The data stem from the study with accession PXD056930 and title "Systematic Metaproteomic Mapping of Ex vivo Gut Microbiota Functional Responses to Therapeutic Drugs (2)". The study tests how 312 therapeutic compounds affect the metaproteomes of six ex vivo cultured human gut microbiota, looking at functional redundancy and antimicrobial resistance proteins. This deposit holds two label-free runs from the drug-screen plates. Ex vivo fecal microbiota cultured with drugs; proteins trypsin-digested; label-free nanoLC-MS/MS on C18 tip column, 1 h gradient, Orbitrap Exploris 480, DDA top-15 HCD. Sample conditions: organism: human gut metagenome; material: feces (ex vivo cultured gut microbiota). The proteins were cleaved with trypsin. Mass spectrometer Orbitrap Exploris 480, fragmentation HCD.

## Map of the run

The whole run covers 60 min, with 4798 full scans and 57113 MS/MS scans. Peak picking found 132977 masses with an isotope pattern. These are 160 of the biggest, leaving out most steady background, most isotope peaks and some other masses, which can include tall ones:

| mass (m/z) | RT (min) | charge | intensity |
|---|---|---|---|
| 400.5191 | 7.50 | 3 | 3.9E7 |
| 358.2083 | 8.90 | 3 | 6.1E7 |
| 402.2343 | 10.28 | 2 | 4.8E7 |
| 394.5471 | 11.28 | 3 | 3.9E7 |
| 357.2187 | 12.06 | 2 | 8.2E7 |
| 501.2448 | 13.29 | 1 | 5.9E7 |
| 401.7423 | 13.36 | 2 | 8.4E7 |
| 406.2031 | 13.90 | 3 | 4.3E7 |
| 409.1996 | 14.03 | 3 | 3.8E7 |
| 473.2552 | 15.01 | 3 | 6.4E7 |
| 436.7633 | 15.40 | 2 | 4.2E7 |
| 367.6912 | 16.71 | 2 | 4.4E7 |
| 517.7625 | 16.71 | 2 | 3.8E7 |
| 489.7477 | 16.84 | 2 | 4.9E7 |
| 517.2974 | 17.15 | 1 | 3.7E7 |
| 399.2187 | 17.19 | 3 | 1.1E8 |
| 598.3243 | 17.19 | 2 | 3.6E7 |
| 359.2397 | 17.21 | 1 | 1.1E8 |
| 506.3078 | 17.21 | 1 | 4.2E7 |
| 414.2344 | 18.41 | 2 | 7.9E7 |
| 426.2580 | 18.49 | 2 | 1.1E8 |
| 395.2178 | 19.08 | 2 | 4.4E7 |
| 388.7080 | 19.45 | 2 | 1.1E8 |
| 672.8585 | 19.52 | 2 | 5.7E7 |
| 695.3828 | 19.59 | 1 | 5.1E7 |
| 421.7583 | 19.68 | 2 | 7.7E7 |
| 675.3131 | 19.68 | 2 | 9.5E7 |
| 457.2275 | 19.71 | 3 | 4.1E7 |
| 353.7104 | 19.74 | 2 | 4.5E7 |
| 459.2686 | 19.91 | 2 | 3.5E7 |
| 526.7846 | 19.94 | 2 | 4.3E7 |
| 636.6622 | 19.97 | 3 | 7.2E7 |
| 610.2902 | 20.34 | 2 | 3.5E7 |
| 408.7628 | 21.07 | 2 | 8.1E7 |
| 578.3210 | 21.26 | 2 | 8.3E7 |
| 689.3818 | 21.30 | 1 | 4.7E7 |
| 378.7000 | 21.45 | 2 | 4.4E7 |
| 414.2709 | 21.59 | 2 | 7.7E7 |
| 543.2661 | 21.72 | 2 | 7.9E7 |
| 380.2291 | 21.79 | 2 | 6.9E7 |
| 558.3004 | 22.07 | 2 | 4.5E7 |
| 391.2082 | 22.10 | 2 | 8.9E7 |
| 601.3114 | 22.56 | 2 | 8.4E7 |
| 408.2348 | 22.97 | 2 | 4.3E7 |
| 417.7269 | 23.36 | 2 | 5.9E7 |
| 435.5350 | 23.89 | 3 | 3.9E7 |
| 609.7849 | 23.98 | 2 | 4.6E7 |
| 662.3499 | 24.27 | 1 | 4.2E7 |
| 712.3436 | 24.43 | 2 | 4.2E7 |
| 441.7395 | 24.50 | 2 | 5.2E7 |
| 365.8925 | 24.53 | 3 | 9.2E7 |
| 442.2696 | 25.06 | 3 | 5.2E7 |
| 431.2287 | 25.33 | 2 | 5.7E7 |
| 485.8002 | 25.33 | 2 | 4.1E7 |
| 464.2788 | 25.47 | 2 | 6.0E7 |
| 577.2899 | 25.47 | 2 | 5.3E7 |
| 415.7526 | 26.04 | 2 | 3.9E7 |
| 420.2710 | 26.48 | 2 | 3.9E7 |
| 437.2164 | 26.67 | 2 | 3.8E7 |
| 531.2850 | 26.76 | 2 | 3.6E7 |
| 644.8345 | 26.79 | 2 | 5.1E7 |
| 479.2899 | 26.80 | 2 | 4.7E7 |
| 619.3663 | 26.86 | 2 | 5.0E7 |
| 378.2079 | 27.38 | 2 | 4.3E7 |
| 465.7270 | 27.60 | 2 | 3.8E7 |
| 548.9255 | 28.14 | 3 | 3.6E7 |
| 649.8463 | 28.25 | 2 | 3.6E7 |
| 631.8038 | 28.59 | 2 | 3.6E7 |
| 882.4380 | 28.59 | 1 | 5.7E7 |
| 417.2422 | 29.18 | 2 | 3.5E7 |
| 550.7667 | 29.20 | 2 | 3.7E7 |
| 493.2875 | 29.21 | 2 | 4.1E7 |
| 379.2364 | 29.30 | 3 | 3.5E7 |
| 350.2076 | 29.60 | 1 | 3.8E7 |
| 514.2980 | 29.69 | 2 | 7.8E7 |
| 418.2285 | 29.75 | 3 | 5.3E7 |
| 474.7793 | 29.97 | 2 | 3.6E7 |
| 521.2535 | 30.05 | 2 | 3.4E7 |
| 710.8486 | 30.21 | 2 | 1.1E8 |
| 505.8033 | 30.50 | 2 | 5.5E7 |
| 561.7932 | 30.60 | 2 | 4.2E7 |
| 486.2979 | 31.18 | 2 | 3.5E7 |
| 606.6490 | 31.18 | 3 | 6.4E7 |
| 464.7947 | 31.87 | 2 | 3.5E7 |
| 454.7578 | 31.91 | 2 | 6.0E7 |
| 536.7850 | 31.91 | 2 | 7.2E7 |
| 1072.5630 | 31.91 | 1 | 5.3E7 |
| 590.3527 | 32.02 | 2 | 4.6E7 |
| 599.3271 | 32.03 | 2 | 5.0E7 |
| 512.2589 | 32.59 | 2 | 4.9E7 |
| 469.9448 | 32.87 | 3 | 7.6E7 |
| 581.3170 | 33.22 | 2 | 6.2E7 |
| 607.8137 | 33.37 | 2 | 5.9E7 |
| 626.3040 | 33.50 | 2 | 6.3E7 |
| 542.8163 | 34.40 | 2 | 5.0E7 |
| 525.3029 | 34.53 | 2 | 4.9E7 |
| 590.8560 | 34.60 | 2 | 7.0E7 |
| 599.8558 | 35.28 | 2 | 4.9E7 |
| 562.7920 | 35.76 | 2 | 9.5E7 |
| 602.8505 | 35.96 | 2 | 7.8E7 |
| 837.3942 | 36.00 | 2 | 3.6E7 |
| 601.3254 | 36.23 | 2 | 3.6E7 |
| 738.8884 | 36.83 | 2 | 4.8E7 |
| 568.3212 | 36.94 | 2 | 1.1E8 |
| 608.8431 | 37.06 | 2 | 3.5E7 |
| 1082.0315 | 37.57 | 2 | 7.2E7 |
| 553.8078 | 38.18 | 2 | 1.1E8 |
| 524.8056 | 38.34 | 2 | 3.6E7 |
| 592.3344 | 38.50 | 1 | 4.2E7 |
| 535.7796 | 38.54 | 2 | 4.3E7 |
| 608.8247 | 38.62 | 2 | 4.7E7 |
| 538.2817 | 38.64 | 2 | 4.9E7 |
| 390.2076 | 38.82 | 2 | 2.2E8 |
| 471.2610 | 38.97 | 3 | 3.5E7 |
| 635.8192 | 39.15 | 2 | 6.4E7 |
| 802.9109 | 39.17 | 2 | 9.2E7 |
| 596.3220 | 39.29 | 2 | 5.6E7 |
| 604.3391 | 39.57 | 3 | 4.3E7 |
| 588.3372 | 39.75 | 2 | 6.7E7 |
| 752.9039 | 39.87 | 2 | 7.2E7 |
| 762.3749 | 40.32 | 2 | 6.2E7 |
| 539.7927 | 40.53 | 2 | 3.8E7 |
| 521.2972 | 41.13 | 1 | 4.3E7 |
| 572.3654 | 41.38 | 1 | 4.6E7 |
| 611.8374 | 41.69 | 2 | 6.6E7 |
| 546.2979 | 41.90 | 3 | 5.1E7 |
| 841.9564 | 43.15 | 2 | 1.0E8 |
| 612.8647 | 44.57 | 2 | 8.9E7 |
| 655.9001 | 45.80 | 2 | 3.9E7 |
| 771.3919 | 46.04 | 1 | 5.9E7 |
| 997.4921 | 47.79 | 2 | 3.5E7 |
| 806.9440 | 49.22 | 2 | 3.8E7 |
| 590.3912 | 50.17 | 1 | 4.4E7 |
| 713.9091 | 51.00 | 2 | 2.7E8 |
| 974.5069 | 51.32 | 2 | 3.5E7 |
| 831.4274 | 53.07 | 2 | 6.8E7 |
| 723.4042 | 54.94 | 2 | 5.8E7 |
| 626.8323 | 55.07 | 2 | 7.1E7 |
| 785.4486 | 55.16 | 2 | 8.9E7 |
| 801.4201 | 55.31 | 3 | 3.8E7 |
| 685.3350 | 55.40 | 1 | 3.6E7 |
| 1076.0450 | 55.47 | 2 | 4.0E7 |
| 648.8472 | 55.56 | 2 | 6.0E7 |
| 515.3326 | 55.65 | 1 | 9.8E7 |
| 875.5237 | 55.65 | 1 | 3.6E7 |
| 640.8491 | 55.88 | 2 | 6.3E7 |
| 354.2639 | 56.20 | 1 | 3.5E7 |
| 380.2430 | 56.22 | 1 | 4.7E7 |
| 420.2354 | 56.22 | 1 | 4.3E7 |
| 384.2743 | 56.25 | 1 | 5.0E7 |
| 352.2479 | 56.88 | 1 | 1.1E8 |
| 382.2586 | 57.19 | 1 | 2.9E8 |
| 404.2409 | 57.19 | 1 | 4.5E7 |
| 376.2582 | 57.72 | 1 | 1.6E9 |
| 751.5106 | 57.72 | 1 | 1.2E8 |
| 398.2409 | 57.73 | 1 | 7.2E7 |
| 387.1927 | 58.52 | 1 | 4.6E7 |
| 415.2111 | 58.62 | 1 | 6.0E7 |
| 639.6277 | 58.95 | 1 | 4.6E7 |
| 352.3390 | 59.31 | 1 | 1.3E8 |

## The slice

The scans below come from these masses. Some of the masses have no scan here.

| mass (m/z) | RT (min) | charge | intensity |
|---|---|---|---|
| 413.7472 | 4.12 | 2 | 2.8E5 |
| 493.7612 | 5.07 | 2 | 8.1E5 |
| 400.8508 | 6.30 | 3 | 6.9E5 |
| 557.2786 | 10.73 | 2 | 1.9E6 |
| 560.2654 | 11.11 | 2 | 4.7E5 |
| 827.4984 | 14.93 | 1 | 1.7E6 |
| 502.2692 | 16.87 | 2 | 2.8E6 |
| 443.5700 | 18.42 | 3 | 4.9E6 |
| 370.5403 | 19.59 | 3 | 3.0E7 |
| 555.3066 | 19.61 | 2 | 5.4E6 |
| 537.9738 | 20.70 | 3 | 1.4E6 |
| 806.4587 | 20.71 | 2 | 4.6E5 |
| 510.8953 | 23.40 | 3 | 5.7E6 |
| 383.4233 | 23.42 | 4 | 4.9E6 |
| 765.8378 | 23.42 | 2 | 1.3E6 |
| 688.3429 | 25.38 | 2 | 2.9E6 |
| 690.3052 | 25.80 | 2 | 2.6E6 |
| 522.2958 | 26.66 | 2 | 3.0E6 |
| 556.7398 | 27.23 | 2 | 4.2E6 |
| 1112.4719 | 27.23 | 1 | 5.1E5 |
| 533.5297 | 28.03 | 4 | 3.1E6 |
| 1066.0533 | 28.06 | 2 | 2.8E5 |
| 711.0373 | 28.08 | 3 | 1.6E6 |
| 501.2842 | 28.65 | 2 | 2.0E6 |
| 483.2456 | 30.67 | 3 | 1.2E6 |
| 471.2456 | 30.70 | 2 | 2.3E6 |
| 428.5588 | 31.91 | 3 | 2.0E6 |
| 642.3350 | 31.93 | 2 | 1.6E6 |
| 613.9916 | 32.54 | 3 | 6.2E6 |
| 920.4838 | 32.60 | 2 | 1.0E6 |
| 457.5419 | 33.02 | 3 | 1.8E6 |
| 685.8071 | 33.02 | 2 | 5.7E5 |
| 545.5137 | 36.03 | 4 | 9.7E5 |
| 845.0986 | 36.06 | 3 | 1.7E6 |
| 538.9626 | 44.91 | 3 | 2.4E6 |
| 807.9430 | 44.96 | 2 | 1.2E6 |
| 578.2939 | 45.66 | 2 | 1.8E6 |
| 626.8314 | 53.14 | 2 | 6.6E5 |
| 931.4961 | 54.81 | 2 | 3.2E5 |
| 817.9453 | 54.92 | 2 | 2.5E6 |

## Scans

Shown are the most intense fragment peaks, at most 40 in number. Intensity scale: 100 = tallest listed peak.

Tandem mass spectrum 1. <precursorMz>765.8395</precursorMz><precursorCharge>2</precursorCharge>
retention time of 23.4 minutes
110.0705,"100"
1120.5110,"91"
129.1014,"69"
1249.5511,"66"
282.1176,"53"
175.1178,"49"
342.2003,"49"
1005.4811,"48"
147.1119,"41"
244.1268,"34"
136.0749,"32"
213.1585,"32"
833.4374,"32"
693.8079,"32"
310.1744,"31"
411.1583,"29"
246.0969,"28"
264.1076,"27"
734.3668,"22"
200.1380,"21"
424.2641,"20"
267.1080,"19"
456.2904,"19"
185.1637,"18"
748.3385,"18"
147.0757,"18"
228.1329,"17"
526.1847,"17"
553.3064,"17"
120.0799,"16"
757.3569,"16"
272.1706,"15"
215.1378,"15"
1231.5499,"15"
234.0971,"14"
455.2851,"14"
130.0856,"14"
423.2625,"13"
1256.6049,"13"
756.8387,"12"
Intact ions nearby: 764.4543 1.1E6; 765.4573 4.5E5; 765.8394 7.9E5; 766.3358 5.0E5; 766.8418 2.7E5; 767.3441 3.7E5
Explained peaks: 110.0705: immonium H; 1120.5110: y9; 1249.5511: y10; 282.1176: b3; 175.1178: y1; 1005.4811: y8; 833.4374: y6; 693.8079: y11²⁺; 411.1583: b4; 264.1076: b3-H2O; 734.3668: y5; 267.1080: internal-HE; 526.1847: b5; 120.0799: immonium F; 1231.5499: y10-H2O
Best candidate: GSHEN[+0.9840]GDVFFQHR (firm)

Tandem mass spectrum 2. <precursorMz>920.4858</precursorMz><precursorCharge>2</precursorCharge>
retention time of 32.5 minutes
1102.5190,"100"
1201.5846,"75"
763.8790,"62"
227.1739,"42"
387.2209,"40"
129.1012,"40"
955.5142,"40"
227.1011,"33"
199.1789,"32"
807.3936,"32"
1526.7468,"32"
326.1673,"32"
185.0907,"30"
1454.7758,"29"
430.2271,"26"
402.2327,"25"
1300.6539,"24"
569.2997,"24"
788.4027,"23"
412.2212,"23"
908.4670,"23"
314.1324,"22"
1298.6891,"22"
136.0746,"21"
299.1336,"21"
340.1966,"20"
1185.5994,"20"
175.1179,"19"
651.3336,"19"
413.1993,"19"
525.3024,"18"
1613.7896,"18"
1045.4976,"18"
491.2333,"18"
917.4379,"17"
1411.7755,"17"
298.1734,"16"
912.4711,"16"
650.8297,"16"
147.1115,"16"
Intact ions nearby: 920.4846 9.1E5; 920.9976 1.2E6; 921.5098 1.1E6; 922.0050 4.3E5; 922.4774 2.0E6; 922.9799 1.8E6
Explained peaks: 1102.5190: y9; 1201.5846: y10; 763.8790: y13²⁺; 227.1739: b2; 227.1011: internal-PE; 199.1789: a2; 807.3936: y14²⁺; 1526.7468: y13; 326.1673: internal-PEV; 185.0907: internal-SP; 1300.6539: y11; 788.4027: y6; 314.1324: internal-SPE; 136.0746: immonium Y; 175.1179: y1; 651.3336: y5; 413.1993: internal-SPEV; 1613.7896: y14; 1045.4976: y8; 917.4379: y7; 298.1734: internal-LSP; 650.8297: y11²⁺
Best candidate: ILSPEVVGQEHYEIAR (firm)

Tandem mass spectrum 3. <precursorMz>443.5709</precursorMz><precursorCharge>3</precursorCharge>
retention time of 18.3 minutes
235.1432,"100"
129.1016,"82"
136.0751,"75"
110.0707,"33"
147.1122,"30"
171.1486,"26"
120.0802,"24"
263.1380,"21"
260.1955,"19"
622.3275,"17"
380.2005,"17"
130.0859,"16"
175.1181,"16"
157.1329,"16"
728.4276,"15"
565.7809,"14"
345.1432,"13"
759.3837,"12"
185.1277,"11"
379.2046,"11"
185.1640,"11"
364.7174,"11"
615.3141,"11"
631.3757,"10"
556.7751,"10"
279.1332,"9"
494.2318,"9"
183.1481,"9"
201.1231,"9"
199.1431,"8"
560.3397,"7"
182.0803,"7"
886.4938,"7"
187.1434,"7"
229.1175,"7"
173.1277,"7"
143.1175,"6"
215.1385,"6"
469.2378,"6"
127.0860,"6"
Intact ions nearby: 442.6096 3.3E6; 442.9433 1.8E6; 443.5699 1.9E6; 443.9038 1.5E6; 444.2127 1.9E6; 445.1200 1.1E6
Explained peaks: 110.0707: immonium H; 171.1486: a2; 120.0802: immonium F; 622.3275: y5; 380.2005: y6²⁺; 175.1181: y1; 565.7809: y9²⁺; 759.3837: y6; 379.2046: y3; 615.3141: y10²⁺; 556.7751: y9-H2O²⁺; 494.2318: y4; 199.1431: b2
Best candidate: VVEEIHKDFGR (firm)

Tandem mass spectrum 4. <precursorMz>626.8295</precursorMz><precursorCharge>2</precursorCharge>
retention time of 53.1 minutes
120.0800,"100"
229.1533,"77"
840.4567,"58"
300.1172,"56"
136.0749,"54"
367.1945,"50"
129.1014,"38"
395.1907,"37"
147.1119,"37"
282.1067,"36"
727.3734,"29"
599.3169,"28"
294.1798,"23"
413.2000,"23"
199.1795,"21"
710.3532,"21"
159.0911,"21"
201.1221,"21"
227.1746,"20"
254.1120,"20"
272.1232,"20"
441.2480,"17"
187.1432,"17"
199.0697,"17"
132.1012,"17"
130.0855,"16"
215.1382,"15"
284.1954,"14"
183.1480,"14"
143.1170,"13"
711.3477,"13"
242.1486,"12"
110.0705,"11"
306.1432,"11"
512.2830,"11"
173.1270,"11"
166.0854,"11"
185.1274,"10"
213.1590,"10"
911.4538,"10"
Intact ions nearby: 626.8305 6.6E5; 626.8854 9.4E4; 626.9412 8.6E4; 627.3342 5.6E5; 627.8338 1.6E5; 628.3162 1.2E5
Explained peaks: 120.0800: immonium F; 840.4567: y7; 300.1172: b3; 129.1014: y1-H2O; 395.1907: b4-H2O; 147.1119: y1; 282.1067: b3-H2O; 727.3734: y6; 599.3169: y5; 294.1798: y2; 413.2000: b4; 199.1795: internal-IL-CO; 710.3532: y6-NH3; 227.1746: internal-IL; 272.1232: a3; 441.2480: y3; 187.1432: internal-TI-CO; 199.0697: b2; 130.0855: y1-NH3; 215.1382: internal-TI; 242.1486: internal-LQ; 306.1432: internal-SAF; 512.2830: y4
Best candidate: TN[-17.0265]TILQSAFFK (fair)

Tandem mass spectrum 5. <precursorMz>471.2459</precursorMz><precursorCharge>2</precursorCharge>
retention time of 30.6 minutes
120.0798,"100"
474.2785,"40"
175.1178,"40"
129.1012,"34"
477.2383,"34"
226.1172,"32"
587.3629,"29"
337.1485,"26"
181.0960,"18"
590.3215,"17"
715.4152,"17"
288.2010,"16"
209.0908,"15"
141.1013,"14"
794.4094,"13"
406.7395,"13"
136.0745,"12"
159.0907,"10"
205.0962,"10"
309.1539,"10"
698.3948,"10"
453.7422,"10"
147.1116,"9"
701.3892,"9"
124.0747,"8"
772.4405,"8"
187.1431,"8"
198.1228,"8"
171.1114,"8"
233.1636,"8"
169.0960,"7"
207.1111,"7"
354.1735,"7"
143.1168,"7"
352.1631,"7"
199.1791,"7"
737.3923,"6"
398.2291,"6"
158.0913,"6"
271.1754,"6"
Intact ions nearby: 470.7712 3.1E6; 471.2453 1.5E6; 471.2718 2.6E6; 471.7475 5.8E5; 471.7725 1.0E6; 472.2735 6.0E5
Explained peaks: 120.0798: immonium F; 175.1178: y1; 477.2383: y5; 590.3215: y6; 794.4094: y8; 205.0962: b2; 352.1631: b3; 737.3923: y7; 158.0913: y1-NH3
Best candidate: FGFIGTGSR (firm)

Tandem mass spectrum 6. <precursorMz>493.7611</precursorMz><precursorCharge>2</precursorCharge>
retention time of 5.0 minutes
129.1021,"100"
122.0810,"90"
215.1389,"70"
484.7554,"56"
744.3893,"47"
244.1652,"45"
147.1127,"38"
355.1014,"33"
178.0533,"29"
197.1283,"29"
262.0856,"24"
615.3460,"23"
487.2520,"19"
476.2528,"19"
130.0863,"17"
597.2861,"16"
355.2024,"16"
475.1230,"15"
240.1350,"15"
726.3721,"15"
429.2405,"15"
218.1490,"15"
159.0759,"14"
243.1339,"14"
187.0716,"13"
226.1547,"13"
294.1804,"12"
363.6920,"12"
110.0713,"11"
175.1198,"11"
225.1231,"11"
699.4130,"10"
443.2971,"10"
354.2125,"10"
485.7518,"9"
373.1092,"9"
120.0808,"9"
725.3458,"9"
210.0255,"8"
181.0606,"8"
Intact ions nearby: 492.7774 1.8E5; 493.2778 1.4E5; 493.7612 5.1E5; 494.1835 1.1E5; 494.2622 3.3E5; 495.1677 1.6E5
Explained peaks: 129.1021: y1-H2O; 215.1389: a2; 484.7554: precursor-H2O²⁺; 744.3893: y6; 244.1652: y2; 147.1127: y1; 615.3460: y5; 487.2520: y4; 130.0863: y1-NH3; 597.2861: b5-H2O; 726.3721: y6-H2O; 429.2405: y7²⁺; 243.1339: b2; 226.1547: y2-H2O; 363.6920: y6-H2O²⁺; 225.1231: b2-H2O; 354.2125: y3-H2O; 725.3458: b6-H2O
Best candidate: ELEKDQPK (good)

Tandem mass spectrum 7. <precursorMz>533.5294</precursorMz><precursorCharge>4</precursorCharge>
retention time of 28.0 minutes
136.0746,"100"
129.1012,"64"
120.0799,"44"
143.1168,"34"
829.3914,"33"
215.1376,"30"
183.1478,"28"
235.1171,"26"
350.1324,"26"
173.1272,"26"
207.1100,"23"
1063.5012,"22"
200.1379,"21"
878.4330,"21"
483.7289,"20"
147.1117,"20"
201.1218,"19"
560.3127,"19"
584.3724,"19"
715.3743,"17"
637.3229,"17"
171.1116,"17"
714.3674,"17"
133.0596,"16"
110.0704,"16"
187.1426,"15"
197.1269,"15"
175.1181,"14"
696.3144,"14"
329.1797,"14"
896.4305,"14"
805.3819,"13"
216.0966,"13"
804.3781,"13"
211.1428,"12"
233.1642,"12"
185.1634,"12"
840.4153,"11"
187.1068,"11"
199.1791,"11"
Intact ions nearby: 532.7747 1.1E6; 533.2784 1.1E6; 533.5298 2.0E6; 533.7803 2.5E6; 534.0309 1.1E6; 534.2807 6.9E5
Explained peaks: 129.1012: y1-H2O; 215.1376: b2; 147.1117: y1; 171.1116: y3²⁺; 714.3674: y6; 110.0704: immonium H; 187.1426: a2; 197.1269: b2-H2O; 329.1797: b3
Best candidate: ITNITDVTPNPHNGC[+57.0215]RPPK (good)

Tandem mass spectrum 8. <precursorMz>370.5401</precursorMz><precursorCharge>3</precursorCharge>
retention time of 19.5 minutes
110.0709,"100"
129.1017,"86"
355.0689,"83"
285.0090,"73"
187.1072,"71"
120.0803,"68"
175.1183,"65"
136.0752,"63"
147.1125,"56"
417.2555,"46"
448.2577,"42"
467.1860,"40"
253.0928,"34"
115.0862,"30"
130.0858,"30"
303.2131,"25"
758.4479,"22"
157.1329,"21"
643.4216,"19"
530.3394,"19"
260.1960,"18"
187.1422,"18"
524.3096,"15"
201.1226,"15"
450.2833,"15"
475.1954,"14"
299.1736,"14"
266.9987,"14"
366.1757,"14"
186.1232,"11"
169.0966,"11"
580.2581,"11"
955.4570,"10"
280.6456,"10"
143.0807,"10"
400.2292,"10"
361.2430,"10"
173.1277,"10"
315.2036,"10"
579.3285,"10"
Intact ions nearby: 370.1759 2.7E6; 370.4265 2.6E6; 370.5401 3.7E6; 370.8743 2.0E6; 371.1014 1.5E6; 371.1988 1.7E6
Explained peaks: 110.0709: immonium H; 187.1072: a2; 175.1183: y1; 417.2555: y3; 448.2577: y7²⁺; 467.1860: b4; 303.2131: y2; 758.4479: y6; 643.4216: y5; 530.3394: y4; 299.1736: y7³⁺; 366.1757: internal-HDI; 400.2292: y3-NH3
Best candidate: DVHDILNKR (firm)

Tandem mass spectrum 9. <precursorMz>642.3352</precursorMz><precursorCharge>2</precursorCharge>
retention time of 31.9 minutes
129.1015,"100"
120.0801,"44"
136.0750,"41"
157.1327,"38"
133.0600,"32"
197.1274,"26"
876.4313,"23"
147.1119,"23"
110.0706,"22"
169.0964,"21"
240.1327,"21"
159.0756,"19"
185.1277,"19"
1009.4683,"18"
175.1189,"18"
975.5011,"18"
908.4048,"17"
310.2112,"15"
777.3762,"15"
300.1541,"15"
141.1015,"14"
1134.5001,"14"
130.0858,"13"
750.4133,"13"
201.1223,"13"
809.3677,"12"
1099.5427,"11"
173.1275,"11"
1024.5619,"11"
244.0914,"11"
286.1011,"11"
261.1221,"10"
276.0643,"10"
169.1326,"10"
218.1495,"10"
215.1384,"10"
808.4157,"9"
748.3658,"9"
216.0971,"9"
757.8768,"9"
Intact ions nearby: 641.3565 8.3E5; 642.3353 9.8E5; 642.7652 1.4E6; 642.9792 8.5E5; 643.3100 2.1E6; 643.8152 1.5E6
Explained peaks: 129.1015: y1-H2O; 136.0750: immonium Y; 157.1327: a2; 147.1119: y1; 185.1277: b2; 300.1541: b3; 130.0858: y1-NH3; 750.4133: y6; 1099.5427: y9
Best candidate: ALDAYYALQQK (good)

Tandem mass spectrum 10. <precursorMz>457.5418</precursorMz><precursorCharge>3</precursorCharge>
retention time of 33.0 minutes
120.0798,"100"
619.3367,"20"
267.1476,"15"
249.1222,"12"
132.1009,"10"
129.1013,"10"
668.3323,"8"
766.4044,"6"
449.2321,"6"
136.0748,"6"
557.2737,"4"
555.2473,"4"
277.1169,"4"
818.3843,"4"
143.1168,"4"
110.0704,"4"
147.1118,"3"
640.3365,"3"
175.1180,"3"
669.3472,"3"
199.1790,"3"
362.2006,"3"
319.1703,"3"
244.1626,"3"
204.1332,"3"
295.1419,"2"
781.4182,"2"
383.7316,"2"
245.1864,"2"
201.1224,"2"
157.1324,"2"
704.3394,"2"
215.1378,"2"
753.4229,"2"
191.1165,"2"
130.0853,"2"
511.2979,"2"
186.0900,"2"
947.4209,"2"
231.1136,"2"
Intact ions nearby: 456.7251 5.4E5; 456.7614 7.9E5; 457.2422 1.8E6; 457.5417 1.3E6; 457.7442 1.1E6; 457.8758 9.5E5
Explained peaks: 120.0798: immonium F; 249.1222: a2; 557.2737: y5; 277.1169: b2; 818.3843: y7; 110.0704: immonium H; 175.1180: y1; 319.1703: y3; 704.3394: y6; 947.4209: y8
Best candidate: FEFENFTHGSR (good)

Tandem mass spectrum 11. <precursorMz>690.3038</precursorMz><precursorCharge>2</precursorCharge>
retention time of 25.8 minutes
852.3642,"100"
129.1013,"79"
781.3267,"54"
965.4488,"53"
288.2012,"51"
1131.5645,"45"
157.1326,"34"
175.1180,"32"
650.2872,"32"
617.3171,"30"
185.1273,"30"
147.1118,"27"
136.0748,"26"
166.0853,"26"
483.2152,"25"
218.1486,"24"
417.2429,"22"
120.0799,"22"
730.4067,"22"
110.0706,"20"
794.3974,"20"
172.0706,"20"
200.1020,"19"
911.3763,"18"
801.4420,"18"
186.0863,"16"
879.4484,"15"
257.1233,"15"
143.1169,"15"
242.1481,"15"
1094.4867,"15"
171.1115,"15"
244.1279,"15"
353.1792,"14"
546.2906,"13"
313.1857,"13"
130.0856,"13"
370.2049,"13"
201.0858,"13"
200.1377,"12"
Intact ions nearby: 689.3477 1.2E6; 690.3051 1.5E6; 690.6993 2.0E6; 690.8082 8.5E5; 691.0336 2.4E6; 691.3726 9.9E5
Explained peaks: 852.3642: y7; 781.3267: y6; 965.4488: y8; 288.2012: y2; 175.1180: y1; 650.2872: y5; 172.0706: b3; 1094.4867: y9
Best candidate: GGGNELAMSC[+57.0215]DIR (firm)

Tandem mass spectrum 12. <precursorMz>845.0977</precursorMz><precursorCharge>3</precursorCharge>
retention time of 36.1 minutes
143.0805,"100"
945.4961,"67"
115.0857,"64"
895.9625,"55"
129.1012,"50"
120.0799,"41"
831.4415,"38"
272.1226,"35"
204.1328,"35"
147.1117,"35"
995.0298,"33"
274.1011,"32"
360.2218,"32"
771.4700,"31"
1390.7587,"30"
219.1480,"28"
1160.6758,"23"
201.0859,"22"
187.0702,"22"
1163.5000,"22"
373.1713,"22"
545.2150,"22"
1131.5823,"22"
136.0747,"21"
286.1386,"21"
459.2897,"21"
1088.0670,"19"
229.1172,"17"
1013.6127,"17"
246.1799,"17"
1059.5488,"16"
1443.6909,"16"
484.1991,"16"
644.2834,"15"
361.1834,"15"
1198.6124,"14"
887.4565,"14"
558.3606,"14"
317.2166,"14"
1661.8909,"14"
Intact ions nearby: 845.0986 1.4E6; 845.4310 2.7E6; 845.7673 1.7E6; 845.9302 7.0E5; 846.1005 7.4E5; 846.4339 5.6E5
Explained peaks: 143.0805: b2; 945.4961: y18²⁺; 115.0857: a2; 895.9625: y17²⁺; 129.1012: y1-H2O; 120.0799: immonium F; 831.4415: y16²⁺; 272.1226: b3; 147.1117: y1; 995.0298: y19²⁺; 274.1011: internal-ESG; 360.2218: y3; 771.4700: y8; 1390.7587: y13; 1160.6758: y11; 201.0859: internal-AE; 187.0702: internal-GE; 373.1713: internal-SGEV; 545.2150: b6; 1131.5823: y22²⁺; 286.1386: internal-GEV; 459.2897: y4; 1088.0670: y21²⁺; 229.1172: internal-EV; 1013.6127: y10; 246.1799: y2; 1059.5488: y20²⁺; 644.2834: b7; 887.4565: y17-NH3²⁺; 558.3606: y5; 1661.8909: y16
Best candidate: AAESGEVVEGDVTEFNKGGVVVNVK (firm)

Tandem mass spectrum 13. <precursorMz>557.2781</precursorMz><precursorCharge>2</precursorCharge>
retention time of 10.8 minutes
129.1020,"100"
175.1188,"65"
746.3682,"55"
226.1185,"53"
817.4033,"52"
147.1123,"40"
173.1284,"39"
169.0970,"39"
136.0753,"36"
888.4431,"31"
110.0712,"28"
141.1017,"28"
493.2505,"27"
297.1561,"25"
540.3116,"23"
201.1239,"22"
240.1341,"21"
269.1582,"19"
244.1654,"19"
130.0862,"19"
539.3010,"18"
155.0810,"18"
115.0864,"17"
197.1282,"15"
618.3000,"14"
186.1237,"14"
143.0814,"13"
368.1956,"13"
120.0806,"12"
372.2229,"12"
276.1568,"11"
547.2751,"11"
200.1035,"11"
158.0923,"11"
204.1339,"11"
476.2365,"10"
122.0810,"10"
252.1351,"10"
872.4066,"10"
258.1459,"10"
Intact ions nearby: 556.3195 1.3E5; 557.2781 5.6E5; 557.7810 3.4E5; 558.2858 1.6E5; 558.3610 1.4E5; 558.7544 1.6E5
Explained peaks: 129.1020: y1-H2O; 746.3682: y8; 226.1185: b3; 817.4033: y9; 147.1123: y1; 888.4431: y10; 493.2505: y11²⁺; 297.1561: b4; 240.1341: internal-PAA; 130.0862: y1-NH3; 618.3000: y6; 368.1956: b5; 276.1568: y2; 547.2751: y5; 200.1035: internal-AAG; 476.2365: y4; 258.1459: y2-H2O
Best candidate: AGPAAGAAAAEEK (firm)

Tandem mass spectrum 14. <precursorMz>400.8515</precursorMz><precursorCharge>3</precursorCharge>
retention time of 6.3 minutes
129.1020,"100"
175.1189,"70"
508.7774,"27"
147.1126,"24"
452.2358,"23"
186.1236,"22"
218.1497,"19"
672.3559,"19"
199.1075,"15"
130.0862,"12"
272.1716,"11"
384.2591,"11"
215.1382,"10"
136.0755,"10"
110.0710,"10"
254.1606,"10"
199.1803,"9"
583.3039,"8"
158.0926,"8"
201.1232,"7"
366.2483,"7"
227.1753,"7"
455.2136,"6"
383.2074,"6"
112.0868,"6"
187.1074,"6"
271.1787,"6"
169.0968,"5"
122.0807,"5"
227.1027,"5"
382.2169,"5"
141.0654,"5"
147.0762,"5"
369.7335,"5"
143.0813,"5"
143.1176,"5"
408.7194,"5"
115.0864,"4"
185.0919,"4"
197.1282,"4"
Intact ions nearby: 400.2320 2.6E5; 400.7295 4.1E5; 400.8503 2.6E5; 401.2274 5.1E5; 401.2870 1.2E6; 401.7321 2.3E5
Explained peaks: 129.1020: y1-H2O; 147.1126: y1; 130.0862: y1-NH3; 136.0755: immonium Y
Best candidate: NTTSDYDKEK (tentative); else RTGHPM[+15.9949]GDEGK (speculative)

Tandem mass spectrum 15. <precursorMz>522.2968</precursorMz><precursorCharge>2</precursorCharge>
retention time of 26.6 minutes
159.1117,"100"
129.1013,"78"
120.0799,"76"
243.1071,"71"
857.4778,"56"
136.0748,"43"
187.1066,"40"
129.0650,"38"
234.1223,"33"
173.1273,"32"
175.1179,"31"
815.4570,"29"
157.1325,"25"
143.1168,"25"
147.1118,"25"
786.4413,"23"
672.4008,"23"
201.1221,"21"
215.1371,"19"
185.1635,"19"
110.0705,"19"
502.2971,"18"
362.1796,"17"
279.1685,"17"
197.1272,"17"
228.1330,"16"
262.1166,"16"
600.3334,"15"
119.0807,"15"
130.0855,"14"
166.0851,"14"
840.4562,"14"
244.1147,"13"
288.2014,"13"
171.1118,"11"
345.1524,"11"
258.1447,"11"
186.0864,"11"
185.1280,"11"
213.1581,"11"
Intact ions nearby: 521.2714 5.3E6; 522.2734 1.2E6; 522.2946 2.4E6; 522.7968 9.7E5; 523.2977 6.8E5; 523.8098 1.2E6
Explained peaks: 159.1117: a2; 243.1071: internal-ANG; 857.4778: y8; 187.1066: b2; 175.1179: y1; 786.4413: y7; 672.4008: y6; 502.2971: y4; 840.4562: y8-NH3; 288.2014: y2; 258.1447: b3
Best candidate: SVANGIDVIR (firm)

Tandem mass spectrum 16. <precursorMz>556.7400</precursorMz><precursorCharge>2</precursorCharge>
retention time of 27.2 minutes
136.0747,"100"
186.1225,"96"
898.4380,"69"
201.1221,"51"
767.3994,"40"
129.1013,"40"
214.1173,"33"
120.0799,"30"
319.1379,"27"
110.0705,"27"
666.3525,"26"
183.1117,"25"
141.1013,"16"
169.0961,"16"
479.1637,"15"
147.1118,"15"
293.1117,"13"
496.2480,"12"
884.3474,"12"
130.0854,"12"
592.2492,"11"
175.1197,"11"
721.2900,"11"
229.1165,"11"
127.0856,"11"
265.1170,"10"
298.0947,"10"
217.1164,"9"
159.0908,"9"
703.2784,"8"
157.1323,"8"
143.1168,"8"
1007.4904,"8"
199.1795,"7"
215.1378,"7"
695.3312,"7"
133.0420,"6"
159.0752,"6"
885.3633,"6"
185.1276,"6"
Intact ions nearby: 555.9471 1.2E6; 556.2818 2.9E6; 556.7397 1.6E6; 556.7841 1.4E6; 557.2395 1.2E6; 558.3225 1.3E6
Explained peaks: 136.0747: immonium Y; 201.1221: a2; 319.1379: y2; 110.0705: immonium H; 479.1637: y3; 884.3474: y6; 592.2492: y4; 721.2900: y5; 229.1165: b2; 703.2784: y5-H2O; 133.0420: immonium C(cam)
Best candidate: EVYEIC[+57.0215]HY (good)

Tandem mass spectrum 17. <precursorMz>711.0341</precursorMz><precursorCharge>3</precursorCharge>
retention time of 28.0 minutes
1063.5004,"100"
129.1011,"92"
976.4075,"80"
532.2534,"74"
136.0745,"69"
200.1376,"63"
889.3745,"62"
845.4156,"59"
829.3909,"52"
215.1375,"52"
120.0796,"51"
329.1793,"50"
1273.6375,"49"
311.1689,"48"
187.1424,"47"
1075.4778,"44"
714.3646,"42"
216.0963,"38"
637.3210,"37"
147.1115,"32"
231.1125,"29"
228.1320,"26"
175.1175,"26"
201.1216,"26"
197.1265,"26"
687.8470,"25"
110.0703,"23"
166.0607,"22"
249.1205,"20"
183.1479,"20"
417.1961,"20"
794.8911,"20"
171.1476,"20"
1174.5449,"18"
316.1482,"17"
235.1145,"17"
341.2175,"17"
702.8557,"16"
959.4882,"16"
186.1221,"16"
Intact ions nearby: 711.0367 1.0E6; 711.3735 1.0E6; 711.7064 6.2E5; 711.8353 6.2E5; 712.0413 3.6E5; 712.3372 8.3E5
The same neutral mass as scan 7, at another charge and at about the same time. The peaks in common include that scan's b2, b3, y1 and y6.
Explained peaks: 129.1011: y1-H2O; 845.4156: y15²⁺; 215.1375: b2; 329.1793: b3; 1273.6375: y11; 311.1689: b3-H2O; 187.1424: a2; 714.3646: y6; 637.3210: y11²⁺; 147.1115: y1; 197.1265: b2-H2O; 687.8470: y12²⁺; 110.0703: immonium H; 417.1961: internal-TDVT; 794.8911: y14²⁺; 316.1482: internal-TDV; 341.2175: y3
Best candidate: ITNITDVTPNPHNGC[+57.0215]RPPK (good)

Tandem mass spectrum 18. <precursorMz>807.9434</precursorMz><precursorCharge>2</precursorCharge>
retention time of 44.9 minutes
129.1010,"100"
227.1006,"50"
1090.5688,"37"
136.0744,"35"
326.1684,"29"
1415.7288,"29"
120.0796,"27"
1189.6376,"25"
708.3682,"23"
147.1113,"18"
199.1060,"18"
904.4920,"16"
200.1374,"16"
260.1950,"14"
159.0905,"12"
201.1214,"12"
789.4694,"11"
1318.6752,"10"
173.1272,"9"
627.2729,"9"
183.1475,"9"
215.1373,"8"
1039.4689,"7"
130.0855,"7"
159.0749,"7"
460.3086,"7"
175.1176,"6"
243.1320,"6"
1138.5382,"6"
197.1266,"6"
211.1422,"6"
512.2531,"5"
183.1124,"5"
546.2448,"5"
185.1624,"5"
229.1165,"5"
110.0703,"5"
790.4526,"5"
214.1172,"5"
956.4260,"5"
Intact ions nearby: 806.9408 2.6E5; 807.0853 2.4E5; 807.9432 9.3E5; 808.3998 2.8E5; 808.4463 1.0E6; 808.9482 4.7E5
Explained peaks: 129.1010: y1-H2O; 1090.5688: y9; 326.1684: internal-PEV; 1415.7288: y12; 1189.6376: y10; 708.3682: y12²⁺; 147.1113: y1; 904.4920: y8; 200.1374: b2; 260.1950: y2; 159.0905: immonium W; 789.4694: y7; 1318.6752: y11; 627.2729: internal-PEVWD; 130.0855: y1-NH3; 460.3086: y4; 1138.5382: b10-NH3; 183.1124: b2-NH3
Best candidate: AKPEVWDSLETVIK (firm)

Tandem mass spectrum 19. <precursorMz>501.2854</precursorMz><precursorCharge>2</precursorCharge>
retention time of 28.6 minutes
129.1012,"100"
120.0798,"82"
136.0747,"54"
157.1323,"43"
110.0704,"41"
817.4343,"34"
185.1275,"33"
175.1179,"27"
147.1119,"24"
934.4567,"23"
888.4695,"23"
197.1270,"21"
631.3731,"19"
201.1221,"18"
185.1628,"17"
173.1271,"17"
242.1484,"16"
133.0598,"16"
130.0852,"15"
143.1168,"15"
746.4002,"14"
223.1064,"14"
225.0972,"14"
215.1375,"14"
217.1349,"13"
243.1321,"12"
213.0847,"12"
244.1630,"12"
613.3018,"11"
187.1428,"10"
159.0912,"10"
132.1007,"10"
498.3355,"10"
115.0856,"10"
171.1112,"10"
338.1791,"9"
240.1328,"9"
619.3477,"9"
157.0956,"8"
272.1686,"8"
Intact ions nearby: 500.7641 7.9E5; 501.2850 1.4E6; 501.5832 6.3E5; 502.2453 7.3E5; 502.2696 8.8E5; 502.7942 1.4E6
Explained peaks: 157.1323: a2; 817.4343: y7; 185.1275: b2; 175.1179: y1; 888.4695: y8; 631.3731: y5; 746.4002: y6
Best candidate: LAADLETIR (firm)

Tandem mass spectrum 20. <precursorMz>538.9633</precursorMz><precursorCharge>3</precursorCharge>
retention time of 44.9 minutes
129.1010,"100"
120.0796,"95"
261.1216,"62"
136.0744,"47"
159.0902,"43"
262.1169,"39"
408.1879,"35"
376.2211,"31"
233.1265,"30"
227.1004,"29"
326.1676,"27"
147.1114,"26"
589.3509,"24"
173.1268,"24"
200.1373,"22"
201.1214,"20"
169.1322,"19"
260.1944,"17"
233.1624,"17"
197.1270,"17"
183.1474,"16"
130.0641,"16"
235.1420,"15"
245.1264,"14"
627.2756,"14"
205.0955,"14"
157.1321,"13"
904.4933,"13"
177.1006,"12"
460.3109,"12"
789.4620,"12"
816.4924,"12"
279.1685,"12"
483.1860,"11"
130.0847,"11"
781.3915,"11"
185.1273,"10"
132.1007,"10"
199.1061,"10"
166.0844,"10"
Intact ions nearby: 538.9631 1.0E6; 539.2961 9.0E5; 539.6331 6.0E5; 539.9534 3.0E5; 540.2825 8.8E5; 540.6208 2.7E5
Same neutral mass as scan 18, in a different charge state and at about the same time. Recurring here: that scan's b2, y1, y2, y4, y7 and y8.
Explained peaks: 129.1010: y1-H2O; 159.0902: immonium W; 147.1114: y1; 589.3509: y5; 200.1373: b2; 260.1944: y2; 904.4933: y8; 460.3109: y4; 789.4620: y7; 130.0847: y1-NH3
Best candidate: AKPEVWDSLETVIK (firm)

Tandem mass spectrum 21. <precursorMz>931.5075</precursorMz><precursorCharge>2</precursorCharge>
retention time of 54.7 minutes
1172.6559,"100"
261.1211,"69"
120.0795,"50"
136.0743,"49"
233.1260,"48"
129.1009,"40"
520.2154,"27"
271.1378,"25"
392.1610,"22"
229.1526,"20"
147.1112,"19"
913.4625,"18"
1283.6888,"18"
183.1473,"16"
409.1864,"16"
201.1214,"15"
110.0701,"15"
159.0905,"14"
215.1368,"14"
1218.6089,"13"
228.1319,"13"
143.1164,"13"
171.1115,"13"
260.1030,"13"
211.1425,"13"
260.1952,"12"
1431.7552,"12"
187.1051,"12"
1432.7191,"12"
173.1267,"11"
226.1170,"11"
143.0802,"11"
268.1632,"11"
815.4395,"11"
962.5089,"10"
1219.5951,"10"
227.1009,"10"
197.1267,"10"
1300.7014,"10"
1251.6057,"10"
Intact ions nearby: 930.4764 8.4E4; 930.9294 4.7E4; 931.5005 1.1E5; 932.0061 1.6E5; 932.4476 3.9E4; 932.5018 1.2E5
Explained peaks: 1172.6559: y10; 120.0795: immonium F; 136.0743: immonium Y; 129.1009: y1-H2O; 520.2154: internal-PYMQ; 392.1610: internal-PYM; 147.1112: y1; 1283.6888: y11-NH3; 143.1164: a2; 171.1115: b2; 260.1952: y2; 1431.7552: y12; 268.1632: b3
Best candidate: VAPYMQPLFDNLNVIK (good)

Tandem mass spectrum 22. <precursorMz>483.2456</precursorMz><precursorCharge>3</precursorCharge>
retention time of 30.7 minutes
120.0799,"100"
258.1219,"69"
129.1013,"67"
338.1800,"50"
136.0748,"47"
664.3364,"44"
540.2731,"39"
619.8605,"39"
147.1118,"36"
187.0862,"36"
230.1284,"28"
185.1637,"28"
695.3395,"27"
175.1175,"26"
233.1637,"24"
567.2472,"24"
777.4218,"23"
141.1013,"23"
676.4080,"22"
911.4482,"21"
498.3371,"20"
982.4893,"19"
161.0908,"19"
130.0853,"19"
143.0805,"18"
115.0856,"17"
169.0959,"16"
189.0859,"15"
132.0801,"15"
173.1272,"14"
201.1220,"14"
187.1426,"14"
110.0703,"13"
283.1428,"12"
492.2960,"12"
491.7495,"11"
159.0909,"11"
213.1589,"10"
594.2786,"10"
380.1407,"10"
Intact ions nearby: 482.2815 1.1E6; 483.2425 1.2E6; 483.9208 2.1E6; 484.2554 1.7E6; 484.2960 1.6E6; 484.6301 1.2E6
Explained peaks: 120.0799: immonium F; 338.1800: y2; 136.0748: immonium Y; 695.3395: y6; 175.1175: y1; 233.1637: a2; 567.2472: y5; 594.2786: y10²⁺; 380.1407: internal-YDT
Best candidate: LFYDTIKGGDYR (good)

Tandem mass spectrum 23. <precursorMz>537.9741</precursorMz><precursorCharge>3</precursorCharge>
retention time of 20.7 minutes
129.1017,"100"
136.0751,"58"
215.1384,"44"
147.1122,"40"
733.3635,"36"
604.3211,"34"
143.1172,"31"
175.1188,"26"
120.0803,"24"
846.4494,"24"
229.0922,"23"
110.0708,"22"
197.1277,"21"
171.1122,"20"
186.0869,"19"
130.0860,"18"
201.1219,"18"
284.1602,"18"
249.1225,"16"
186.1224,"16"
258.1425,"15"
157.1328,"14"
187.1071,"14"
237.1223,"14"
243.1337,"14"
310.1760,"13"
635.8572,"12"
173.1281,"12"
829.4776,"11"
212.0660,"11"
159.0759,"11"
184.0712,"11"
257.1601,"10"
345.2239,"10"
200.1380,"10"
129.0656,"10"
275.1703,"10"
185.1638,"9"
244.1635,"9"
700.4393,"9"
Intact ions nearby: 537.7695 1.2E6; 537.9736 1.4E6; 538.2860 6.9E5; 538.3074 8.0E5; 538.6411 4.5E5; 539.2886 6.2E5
Explained peaks: 129.1017: y1-H2O; 215.1384: a2; 147.1122: y1; 130.0860: y1-NH3; 258.1425: y2-NH3; 243.1337: b2; 635.8572: y13²⁺; 829.4776: y8; 257.1601: y2-H2O; 275.1703: y2; 700.4393: y7
Best candidate: EIVANAGKEGAVVVQK (good)

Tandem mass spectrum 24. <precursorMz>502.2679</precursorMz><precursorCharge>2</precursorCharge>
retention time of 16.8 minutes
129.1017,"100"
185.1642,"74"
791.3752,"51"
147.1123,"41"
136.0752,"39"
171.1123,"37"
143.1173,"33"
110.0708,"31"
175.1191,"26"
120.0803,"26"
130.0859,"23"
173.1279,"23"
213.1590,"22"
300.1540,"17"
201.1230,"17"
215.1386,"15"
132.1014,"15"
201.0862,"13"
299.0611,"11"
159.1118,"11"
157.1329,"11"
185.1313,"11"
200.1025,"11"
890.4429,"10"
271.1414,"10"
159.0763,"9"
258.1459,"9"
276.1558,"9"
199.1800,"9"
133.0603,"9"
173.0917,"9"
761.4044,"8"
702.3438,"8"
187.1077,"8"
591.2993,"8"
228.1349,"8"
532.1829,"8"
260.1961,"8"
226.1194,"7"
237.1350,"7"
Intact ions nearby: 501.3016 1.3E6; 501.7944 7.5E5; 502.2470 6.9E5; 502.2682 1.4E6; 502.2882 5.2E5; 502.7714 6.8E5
Explained peaks: 129.1017: y1-H2O; 185.1642: a2; 791.3752: y7; 147.1123: y1; 130.0859: y1-NH3; 213.1590: b2; 300.1540: internal-VAE; 890.4429: y8; 591.2993: y5; 260.1961: y2
Best candidate: LVAEDDTIK (firm)

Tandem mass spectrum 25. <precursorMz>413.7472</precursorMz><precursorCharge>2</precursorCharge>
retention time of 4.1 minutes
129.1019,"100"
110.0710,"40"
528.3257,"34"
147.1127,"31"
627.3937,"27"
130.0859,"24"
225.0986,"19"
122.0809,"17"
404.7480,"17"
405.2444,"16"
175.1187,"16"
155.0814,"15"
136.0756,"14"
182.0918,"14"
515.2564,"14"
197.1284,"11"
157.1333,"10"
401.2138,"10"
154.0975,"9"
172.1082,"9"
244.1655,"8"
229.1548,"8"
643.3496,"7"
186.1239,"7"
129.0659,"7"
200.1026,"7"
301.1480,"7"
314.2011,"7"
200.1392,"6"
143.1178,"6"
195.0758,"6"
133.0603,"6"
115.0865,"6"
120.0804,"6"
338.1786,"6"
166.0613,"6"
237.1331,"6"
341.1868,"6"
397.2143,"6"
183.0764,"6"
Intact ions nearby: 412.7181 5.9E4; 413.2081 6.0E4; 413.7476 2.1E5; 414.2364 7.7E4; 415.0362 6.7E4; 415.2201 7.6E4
Explained peaks: 129.1019: y1-H2O; 528.3257: y5; 147.1127: y1; 627.3937: y6; 130.0859: y1-NH3; 182.0918: b2-H2O; 172.1082: a2; 244.1655: y2; 200.1026: b2; 314.2011: y6²⁺; 338.1786: b4-H2O; 183.0764: b2-NH3
Best candidate: QAVGARPK (fair)

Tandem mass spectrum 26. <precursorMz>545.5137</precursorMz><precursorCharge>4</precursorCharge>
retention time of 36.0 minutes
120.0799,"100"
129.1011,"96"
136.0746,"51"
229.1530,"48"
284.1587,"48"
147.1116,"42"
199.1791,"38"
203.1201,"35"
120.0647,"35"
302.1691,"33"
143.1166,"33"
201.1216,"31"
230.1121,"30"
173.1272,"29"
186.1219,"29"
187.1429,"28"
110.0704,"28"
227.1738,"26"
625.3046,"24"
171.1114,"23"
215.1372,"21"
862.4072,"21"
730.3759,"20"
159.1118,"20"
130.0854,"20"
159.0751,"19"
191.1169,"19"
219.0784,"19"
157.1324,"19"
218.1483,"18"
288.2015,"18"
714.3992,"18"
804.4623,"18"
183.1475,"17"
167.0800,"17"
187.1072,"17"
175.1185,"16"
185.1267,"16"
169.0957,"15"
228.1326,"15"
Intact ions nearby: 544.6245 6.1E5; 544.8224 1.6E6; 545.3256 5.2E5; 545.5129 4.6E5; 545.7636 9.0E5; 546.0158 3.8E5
Explained peaks: 129.1011: y1-H2O; 147.1116: y1; 203.1201: a2; 201.1216: y2-NH3; 110.0704: immonium H; 625.3046: y11²⁺; 730.3759: y13²⁺; 130.0854: y1-NH3; 218.1483: y2
Best candidate: MVGTTDDPIDSLEHHAEIAK (tentative)

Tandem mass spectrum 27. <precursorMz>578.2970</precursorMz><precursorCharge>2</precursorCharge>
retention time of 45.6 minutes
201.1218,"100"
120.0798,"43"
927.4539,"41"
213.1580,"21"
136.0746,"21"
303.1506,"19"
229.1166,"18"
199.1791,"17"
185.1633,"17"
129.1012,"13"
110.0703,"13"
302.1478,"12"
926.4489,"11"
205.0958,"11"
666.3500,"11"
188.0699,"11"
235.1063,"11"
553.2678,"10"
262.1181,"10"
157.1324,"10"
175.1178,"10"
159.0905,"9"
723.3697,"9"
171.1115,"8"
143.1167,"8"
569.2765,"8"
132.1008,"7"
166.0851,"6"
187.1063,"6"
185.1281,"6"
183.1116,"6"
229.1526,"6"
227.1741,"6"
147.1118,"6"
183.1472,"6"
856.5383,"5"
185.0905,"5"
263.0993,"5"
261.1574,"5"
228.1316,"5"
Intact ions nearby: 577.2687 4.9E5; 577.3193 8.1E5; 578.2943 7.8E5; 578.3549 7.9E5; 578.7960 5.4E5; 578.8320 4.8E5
Explained peaks: 201.1218: a2; 927.4539: y9; 229.1166: b2; 110.0703: immonium H; 205.0958: y1; 262.1181: y2; 159.0905: immonium W; 569.2765: y5; 228.1316: internal-GIG
Best candidate: DISGLTHGIGW (tentative)

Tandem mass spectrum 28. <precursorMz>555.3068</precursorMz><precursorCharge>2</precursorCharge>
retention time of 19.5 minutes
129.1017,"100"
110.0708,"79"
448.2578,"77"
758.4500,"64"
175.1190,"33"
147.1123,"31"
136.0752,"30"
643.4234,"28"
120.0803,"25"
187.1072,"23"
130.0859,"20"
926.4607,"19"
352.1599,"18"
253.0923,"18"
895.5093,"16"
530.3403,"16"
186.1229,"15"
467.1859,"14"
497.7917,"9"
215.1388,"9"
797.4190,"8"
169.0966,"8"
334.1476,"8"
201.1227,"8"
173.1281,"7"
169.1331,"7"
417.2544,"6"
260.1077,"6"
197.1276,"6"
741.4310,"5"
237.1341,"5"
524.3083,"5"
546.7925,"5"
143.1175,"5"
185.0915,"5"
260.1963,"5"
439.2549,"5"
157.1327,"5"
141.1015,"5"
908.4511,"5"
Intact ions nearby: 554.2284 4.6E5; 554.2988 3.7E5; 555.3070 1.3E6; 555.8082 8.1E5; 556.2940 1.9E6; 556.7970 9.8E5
The same neutral mass as scan 8, in a different charge state and at about the same time. Shared peaks include scan 8's b4, y1, y3, y4, y5, y6 and y7²⁺.
Explained peaks: 110.0708: immonium H; 448.2578: y7²⁺; 758.4500: y6; 175.1190: y1; 643.4234: y5; 187.1072: a2; 352.1599: b3; 253.0923: internal-HD; 895.5093: y7; 530.3403: y4; 467.1859: b4; 497.7917: y8²⁺; 334.1476: b3-H2O; 417.2544: y3; 237.1341: internal-VH; 546.7925: precursor-NH3²⁺; 439.2549: y7-H2O²⁺
Best candidate: DVHDILNKR (firm)

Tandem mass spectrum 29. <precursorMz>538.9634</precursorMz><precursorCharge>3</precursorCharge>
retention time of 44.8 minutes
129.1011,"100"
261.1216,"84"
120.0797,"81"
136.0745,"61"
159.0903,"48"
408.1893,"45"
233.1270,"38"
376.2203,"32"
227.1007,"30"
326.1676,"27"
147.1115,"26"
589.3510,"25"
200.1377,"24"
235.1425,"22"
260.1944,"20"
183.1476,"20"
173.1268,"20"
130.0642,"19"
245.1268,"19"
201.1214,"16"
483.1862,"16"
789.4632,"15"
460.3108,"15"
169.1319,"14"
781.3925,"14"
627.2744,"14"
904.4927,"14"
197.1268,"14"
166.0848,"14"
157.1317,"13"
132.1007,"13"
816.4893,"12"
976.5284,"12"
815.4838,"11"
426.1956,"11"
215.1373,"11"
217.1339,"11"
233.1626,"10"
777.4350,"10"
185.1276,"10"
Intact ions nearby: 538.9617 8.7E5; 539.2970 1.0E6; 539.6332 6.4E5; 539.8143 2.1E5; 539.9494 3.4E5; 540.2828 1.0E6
The same precursor as scan 20 and at about the same time. Recurring here: that scan's b2, y1, y2, y4, y5, y7 and y8.
Explained peaks: 129.1011: y1-H2O; 159.0903: immonium W; 147.1115: y1; 589.3510: y5; 200.1377: b2; 260.1944: y2; 789.4632: y7; 460.3108: y4; 904.4927: y8
Best candidate: AKPEVWDSLETVIK (firm)

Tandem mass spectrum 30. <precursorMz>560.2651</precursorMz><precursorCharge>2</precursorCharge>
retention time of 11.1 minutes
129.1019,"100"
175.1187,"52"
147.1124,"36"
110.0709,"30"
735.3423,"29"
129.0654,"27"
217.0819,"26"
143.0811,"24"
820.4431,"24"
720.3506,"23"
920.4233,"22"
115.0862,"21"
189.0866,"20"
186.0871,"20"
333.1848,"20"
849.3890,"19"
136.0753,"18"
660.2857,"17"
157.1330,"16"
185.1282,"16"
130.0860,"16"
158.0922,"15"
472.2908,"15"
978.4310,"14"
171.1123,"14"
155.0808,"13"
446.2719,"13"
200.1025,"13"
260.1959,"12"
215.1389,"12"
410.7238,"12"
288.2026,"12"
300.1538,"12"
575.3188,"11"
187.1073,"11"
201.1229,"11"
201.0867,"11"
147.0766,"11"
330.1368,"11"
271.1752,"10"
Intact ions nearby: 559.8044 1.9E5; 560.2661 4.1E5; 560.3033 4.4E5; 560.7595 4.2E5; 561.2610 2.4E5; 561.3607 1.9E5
Explained peaks: no ion series assigned
Best candidate: not identified

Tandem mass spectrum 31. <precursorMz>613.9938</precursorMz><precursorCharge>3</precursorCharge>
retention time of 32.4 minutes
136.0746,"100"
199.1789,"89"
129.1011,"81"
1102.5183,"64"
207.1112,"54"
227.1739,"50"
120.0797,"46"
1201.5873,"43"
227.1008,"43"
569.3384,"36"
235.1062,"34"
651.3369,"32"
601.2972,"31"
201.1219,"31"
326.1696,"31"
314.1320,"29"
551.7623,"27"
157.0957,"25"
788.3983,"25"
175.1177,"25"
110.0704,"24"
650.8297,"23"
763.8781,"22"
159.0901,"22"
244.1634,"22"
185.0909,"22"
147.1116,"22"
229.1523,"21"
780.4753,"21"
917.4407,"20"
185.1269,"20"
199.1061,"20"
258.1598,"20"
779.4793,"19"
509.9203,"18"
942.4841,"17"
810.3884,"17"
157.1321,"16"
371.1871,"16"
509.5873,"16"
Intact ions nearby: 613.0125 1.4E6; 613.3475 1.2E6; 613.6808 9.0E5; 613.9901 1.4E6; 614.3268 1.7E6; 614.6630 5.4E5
The same neutral mass as scan 2, at another charge and at about the same time. Recurring here: scan 2's y1, y5, y6, y7, y9, y10, y11²⁺ and y13²⁺.
Explained peaks: 136.0746: immonium Y; 199.1789: a2; 129.1011: internal-VG-CO; 1102.5183: y9; 227.1739: b2; 1201.5873: y10; 227.1008: internal-PE; 651.3369: y5; 601.2972: y10²⁺; 201.1219: internal-LS; 326.1696: internal-PEV; 314.1320: internal-SPE; 551.7623: y9²⁺; 157.0957: internal-VG; 788.3983: y6; 175.1177: y1; 110.0704: immonium H; 650.8297: y11²⁺; 763.8781: y13²⁺; 185.0909: internal-SP; 917.4407: y7; 185.1269: internal-IA; 199.1061: internal-PE-CO; 509.9203: y13³⁺ iso1; 157.1321: internal-IA-CO; 509.5873: y13³⁺
Best candidate: ILSPEVVGQEHYEIAR (firm)

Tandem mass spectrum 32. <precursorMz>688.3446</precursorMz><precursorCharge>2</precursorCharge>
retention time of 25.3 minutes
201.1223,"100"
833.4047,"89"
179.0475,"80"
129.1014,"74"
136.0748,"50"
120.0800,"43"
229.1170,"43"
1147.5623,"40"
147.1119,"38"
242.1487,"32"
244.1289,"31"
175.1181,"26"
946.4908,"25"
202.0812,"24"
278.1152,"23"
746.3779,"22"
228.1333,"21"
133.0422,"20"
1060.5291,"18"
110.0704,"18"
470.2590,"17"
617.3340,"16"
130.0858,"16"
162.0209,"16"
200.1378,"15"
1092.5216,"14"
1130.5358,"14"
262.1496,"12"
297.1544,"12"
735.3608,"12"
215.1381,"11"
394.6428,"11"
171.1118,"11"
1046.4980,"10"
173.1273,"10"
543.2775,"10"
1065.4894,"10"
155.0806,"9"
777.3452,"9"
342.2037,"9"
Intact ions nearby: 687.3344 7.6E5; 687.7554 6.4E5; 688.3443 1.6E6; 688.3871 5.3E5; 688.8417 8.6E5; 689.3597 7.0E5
Explained peaks: 201.1223: a2; 833.4047: y7; 229.1170: b2; 1147.5623: y10; 175.1181: y1; 946.4908: y8; 746.3779: y6; 1060.5291: y9; 617.3340: y5; 1130.5358: y10-NH3; 262.1496: y2; 543.2775: b5
Best candidate: DISNLSENQLSR (firm)

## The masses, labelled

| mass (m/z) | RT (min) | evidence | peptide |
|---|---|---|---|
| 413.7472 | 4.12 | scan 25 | QAVGARPK (uncertain) |
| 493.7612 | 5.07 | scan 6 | ELEKDQPK |
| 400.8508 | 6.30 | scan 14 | NTTSDYDKEK (uncertain) |
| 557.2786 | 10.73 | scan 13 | AGPAAGAAAAEEK |
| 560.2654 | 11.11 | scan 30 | not assigned |
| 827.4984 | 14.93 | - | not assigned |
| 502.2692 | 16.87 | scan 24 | LVAEDDTIK |
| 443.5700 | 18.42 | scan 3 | VVEEIHKDFGR |
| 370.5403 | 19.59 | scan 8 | DVHDILNKR |
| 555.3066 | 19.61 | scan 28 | DVHDILNKR |
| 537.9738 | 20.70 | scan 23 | EIVANAGKEGAVVVQK |
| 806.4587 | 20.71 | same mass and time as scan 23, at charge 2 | EIVANAGKEGAVVVQK |
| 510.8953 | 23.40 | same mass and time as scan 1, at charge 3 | GSHEN[+0.9840]GDVFFQHR |
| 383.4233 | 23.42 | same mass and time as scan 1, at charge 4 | GSHEN[+0.9840]GDVFFQHR |
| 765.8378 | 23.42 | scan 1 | GSHEN[+0.9840]GDVFFQHR |
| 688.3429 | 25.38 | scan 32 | DISNLSENQLSR |
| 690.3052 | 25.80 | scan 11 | GGGNELAMSC[+57.0215]DIR |
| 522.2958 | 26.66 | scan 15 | SVANGIDVIR |
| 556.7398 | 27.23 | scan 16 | EVYEIC[+57.0215]HY |
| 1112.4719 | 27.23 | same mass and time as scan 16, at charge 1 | EVYEIC[+57.0215]HY |
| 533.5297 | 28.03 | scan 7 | ITNITDVTPNPHNGC[+57.0215]RPPK |
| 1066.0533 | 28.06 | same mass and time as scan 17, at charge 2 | ITNITDVTPNPHNGC[+57.0215]RPPK |
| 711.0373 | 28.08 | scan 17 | ITNITDVTPNPHNGC[+57.0215]RPPK |
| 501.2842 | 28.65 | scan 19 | LAADLETIR |
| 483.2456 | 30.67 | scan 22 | LFYDTIKGGDYR |
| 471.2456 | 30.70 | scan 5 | FGFIGTGSR |
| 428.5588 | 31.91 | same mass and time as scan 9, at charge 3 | ALDAYYALQQK |
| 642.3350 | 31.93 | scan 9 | ALDAYYALQQK |
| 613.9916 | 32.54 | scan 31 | ILSPEVVGQEHYEIAR |
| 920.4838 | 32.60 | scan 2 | ILSPEVVGQEHYEIAR |
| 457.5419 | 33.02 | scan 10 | FEFENFTHGSR |
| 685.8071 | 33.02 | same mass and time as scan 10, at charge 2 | FEFENFTHGSR |
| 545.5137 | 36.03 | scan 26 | MVGTTDDPIDSLEHHAEIAK (uncertain) |
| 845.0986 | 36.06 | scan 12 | AAESGEVVEGDVTEFNKGGVVVNVK |
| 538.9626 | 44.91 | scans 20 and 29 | AKPEVWDSLETVIK |
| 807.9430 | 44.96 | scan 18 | AKPEVWDSLETVIK |
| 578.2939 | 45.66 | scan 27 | DISGLTHGIGW (uncertain) |
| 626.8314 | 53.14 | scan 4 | TN[-17.0265]TILQSAFFK (uncertain) |
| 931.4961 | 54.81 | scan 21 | VAPYMQPLFDNLNVIK |
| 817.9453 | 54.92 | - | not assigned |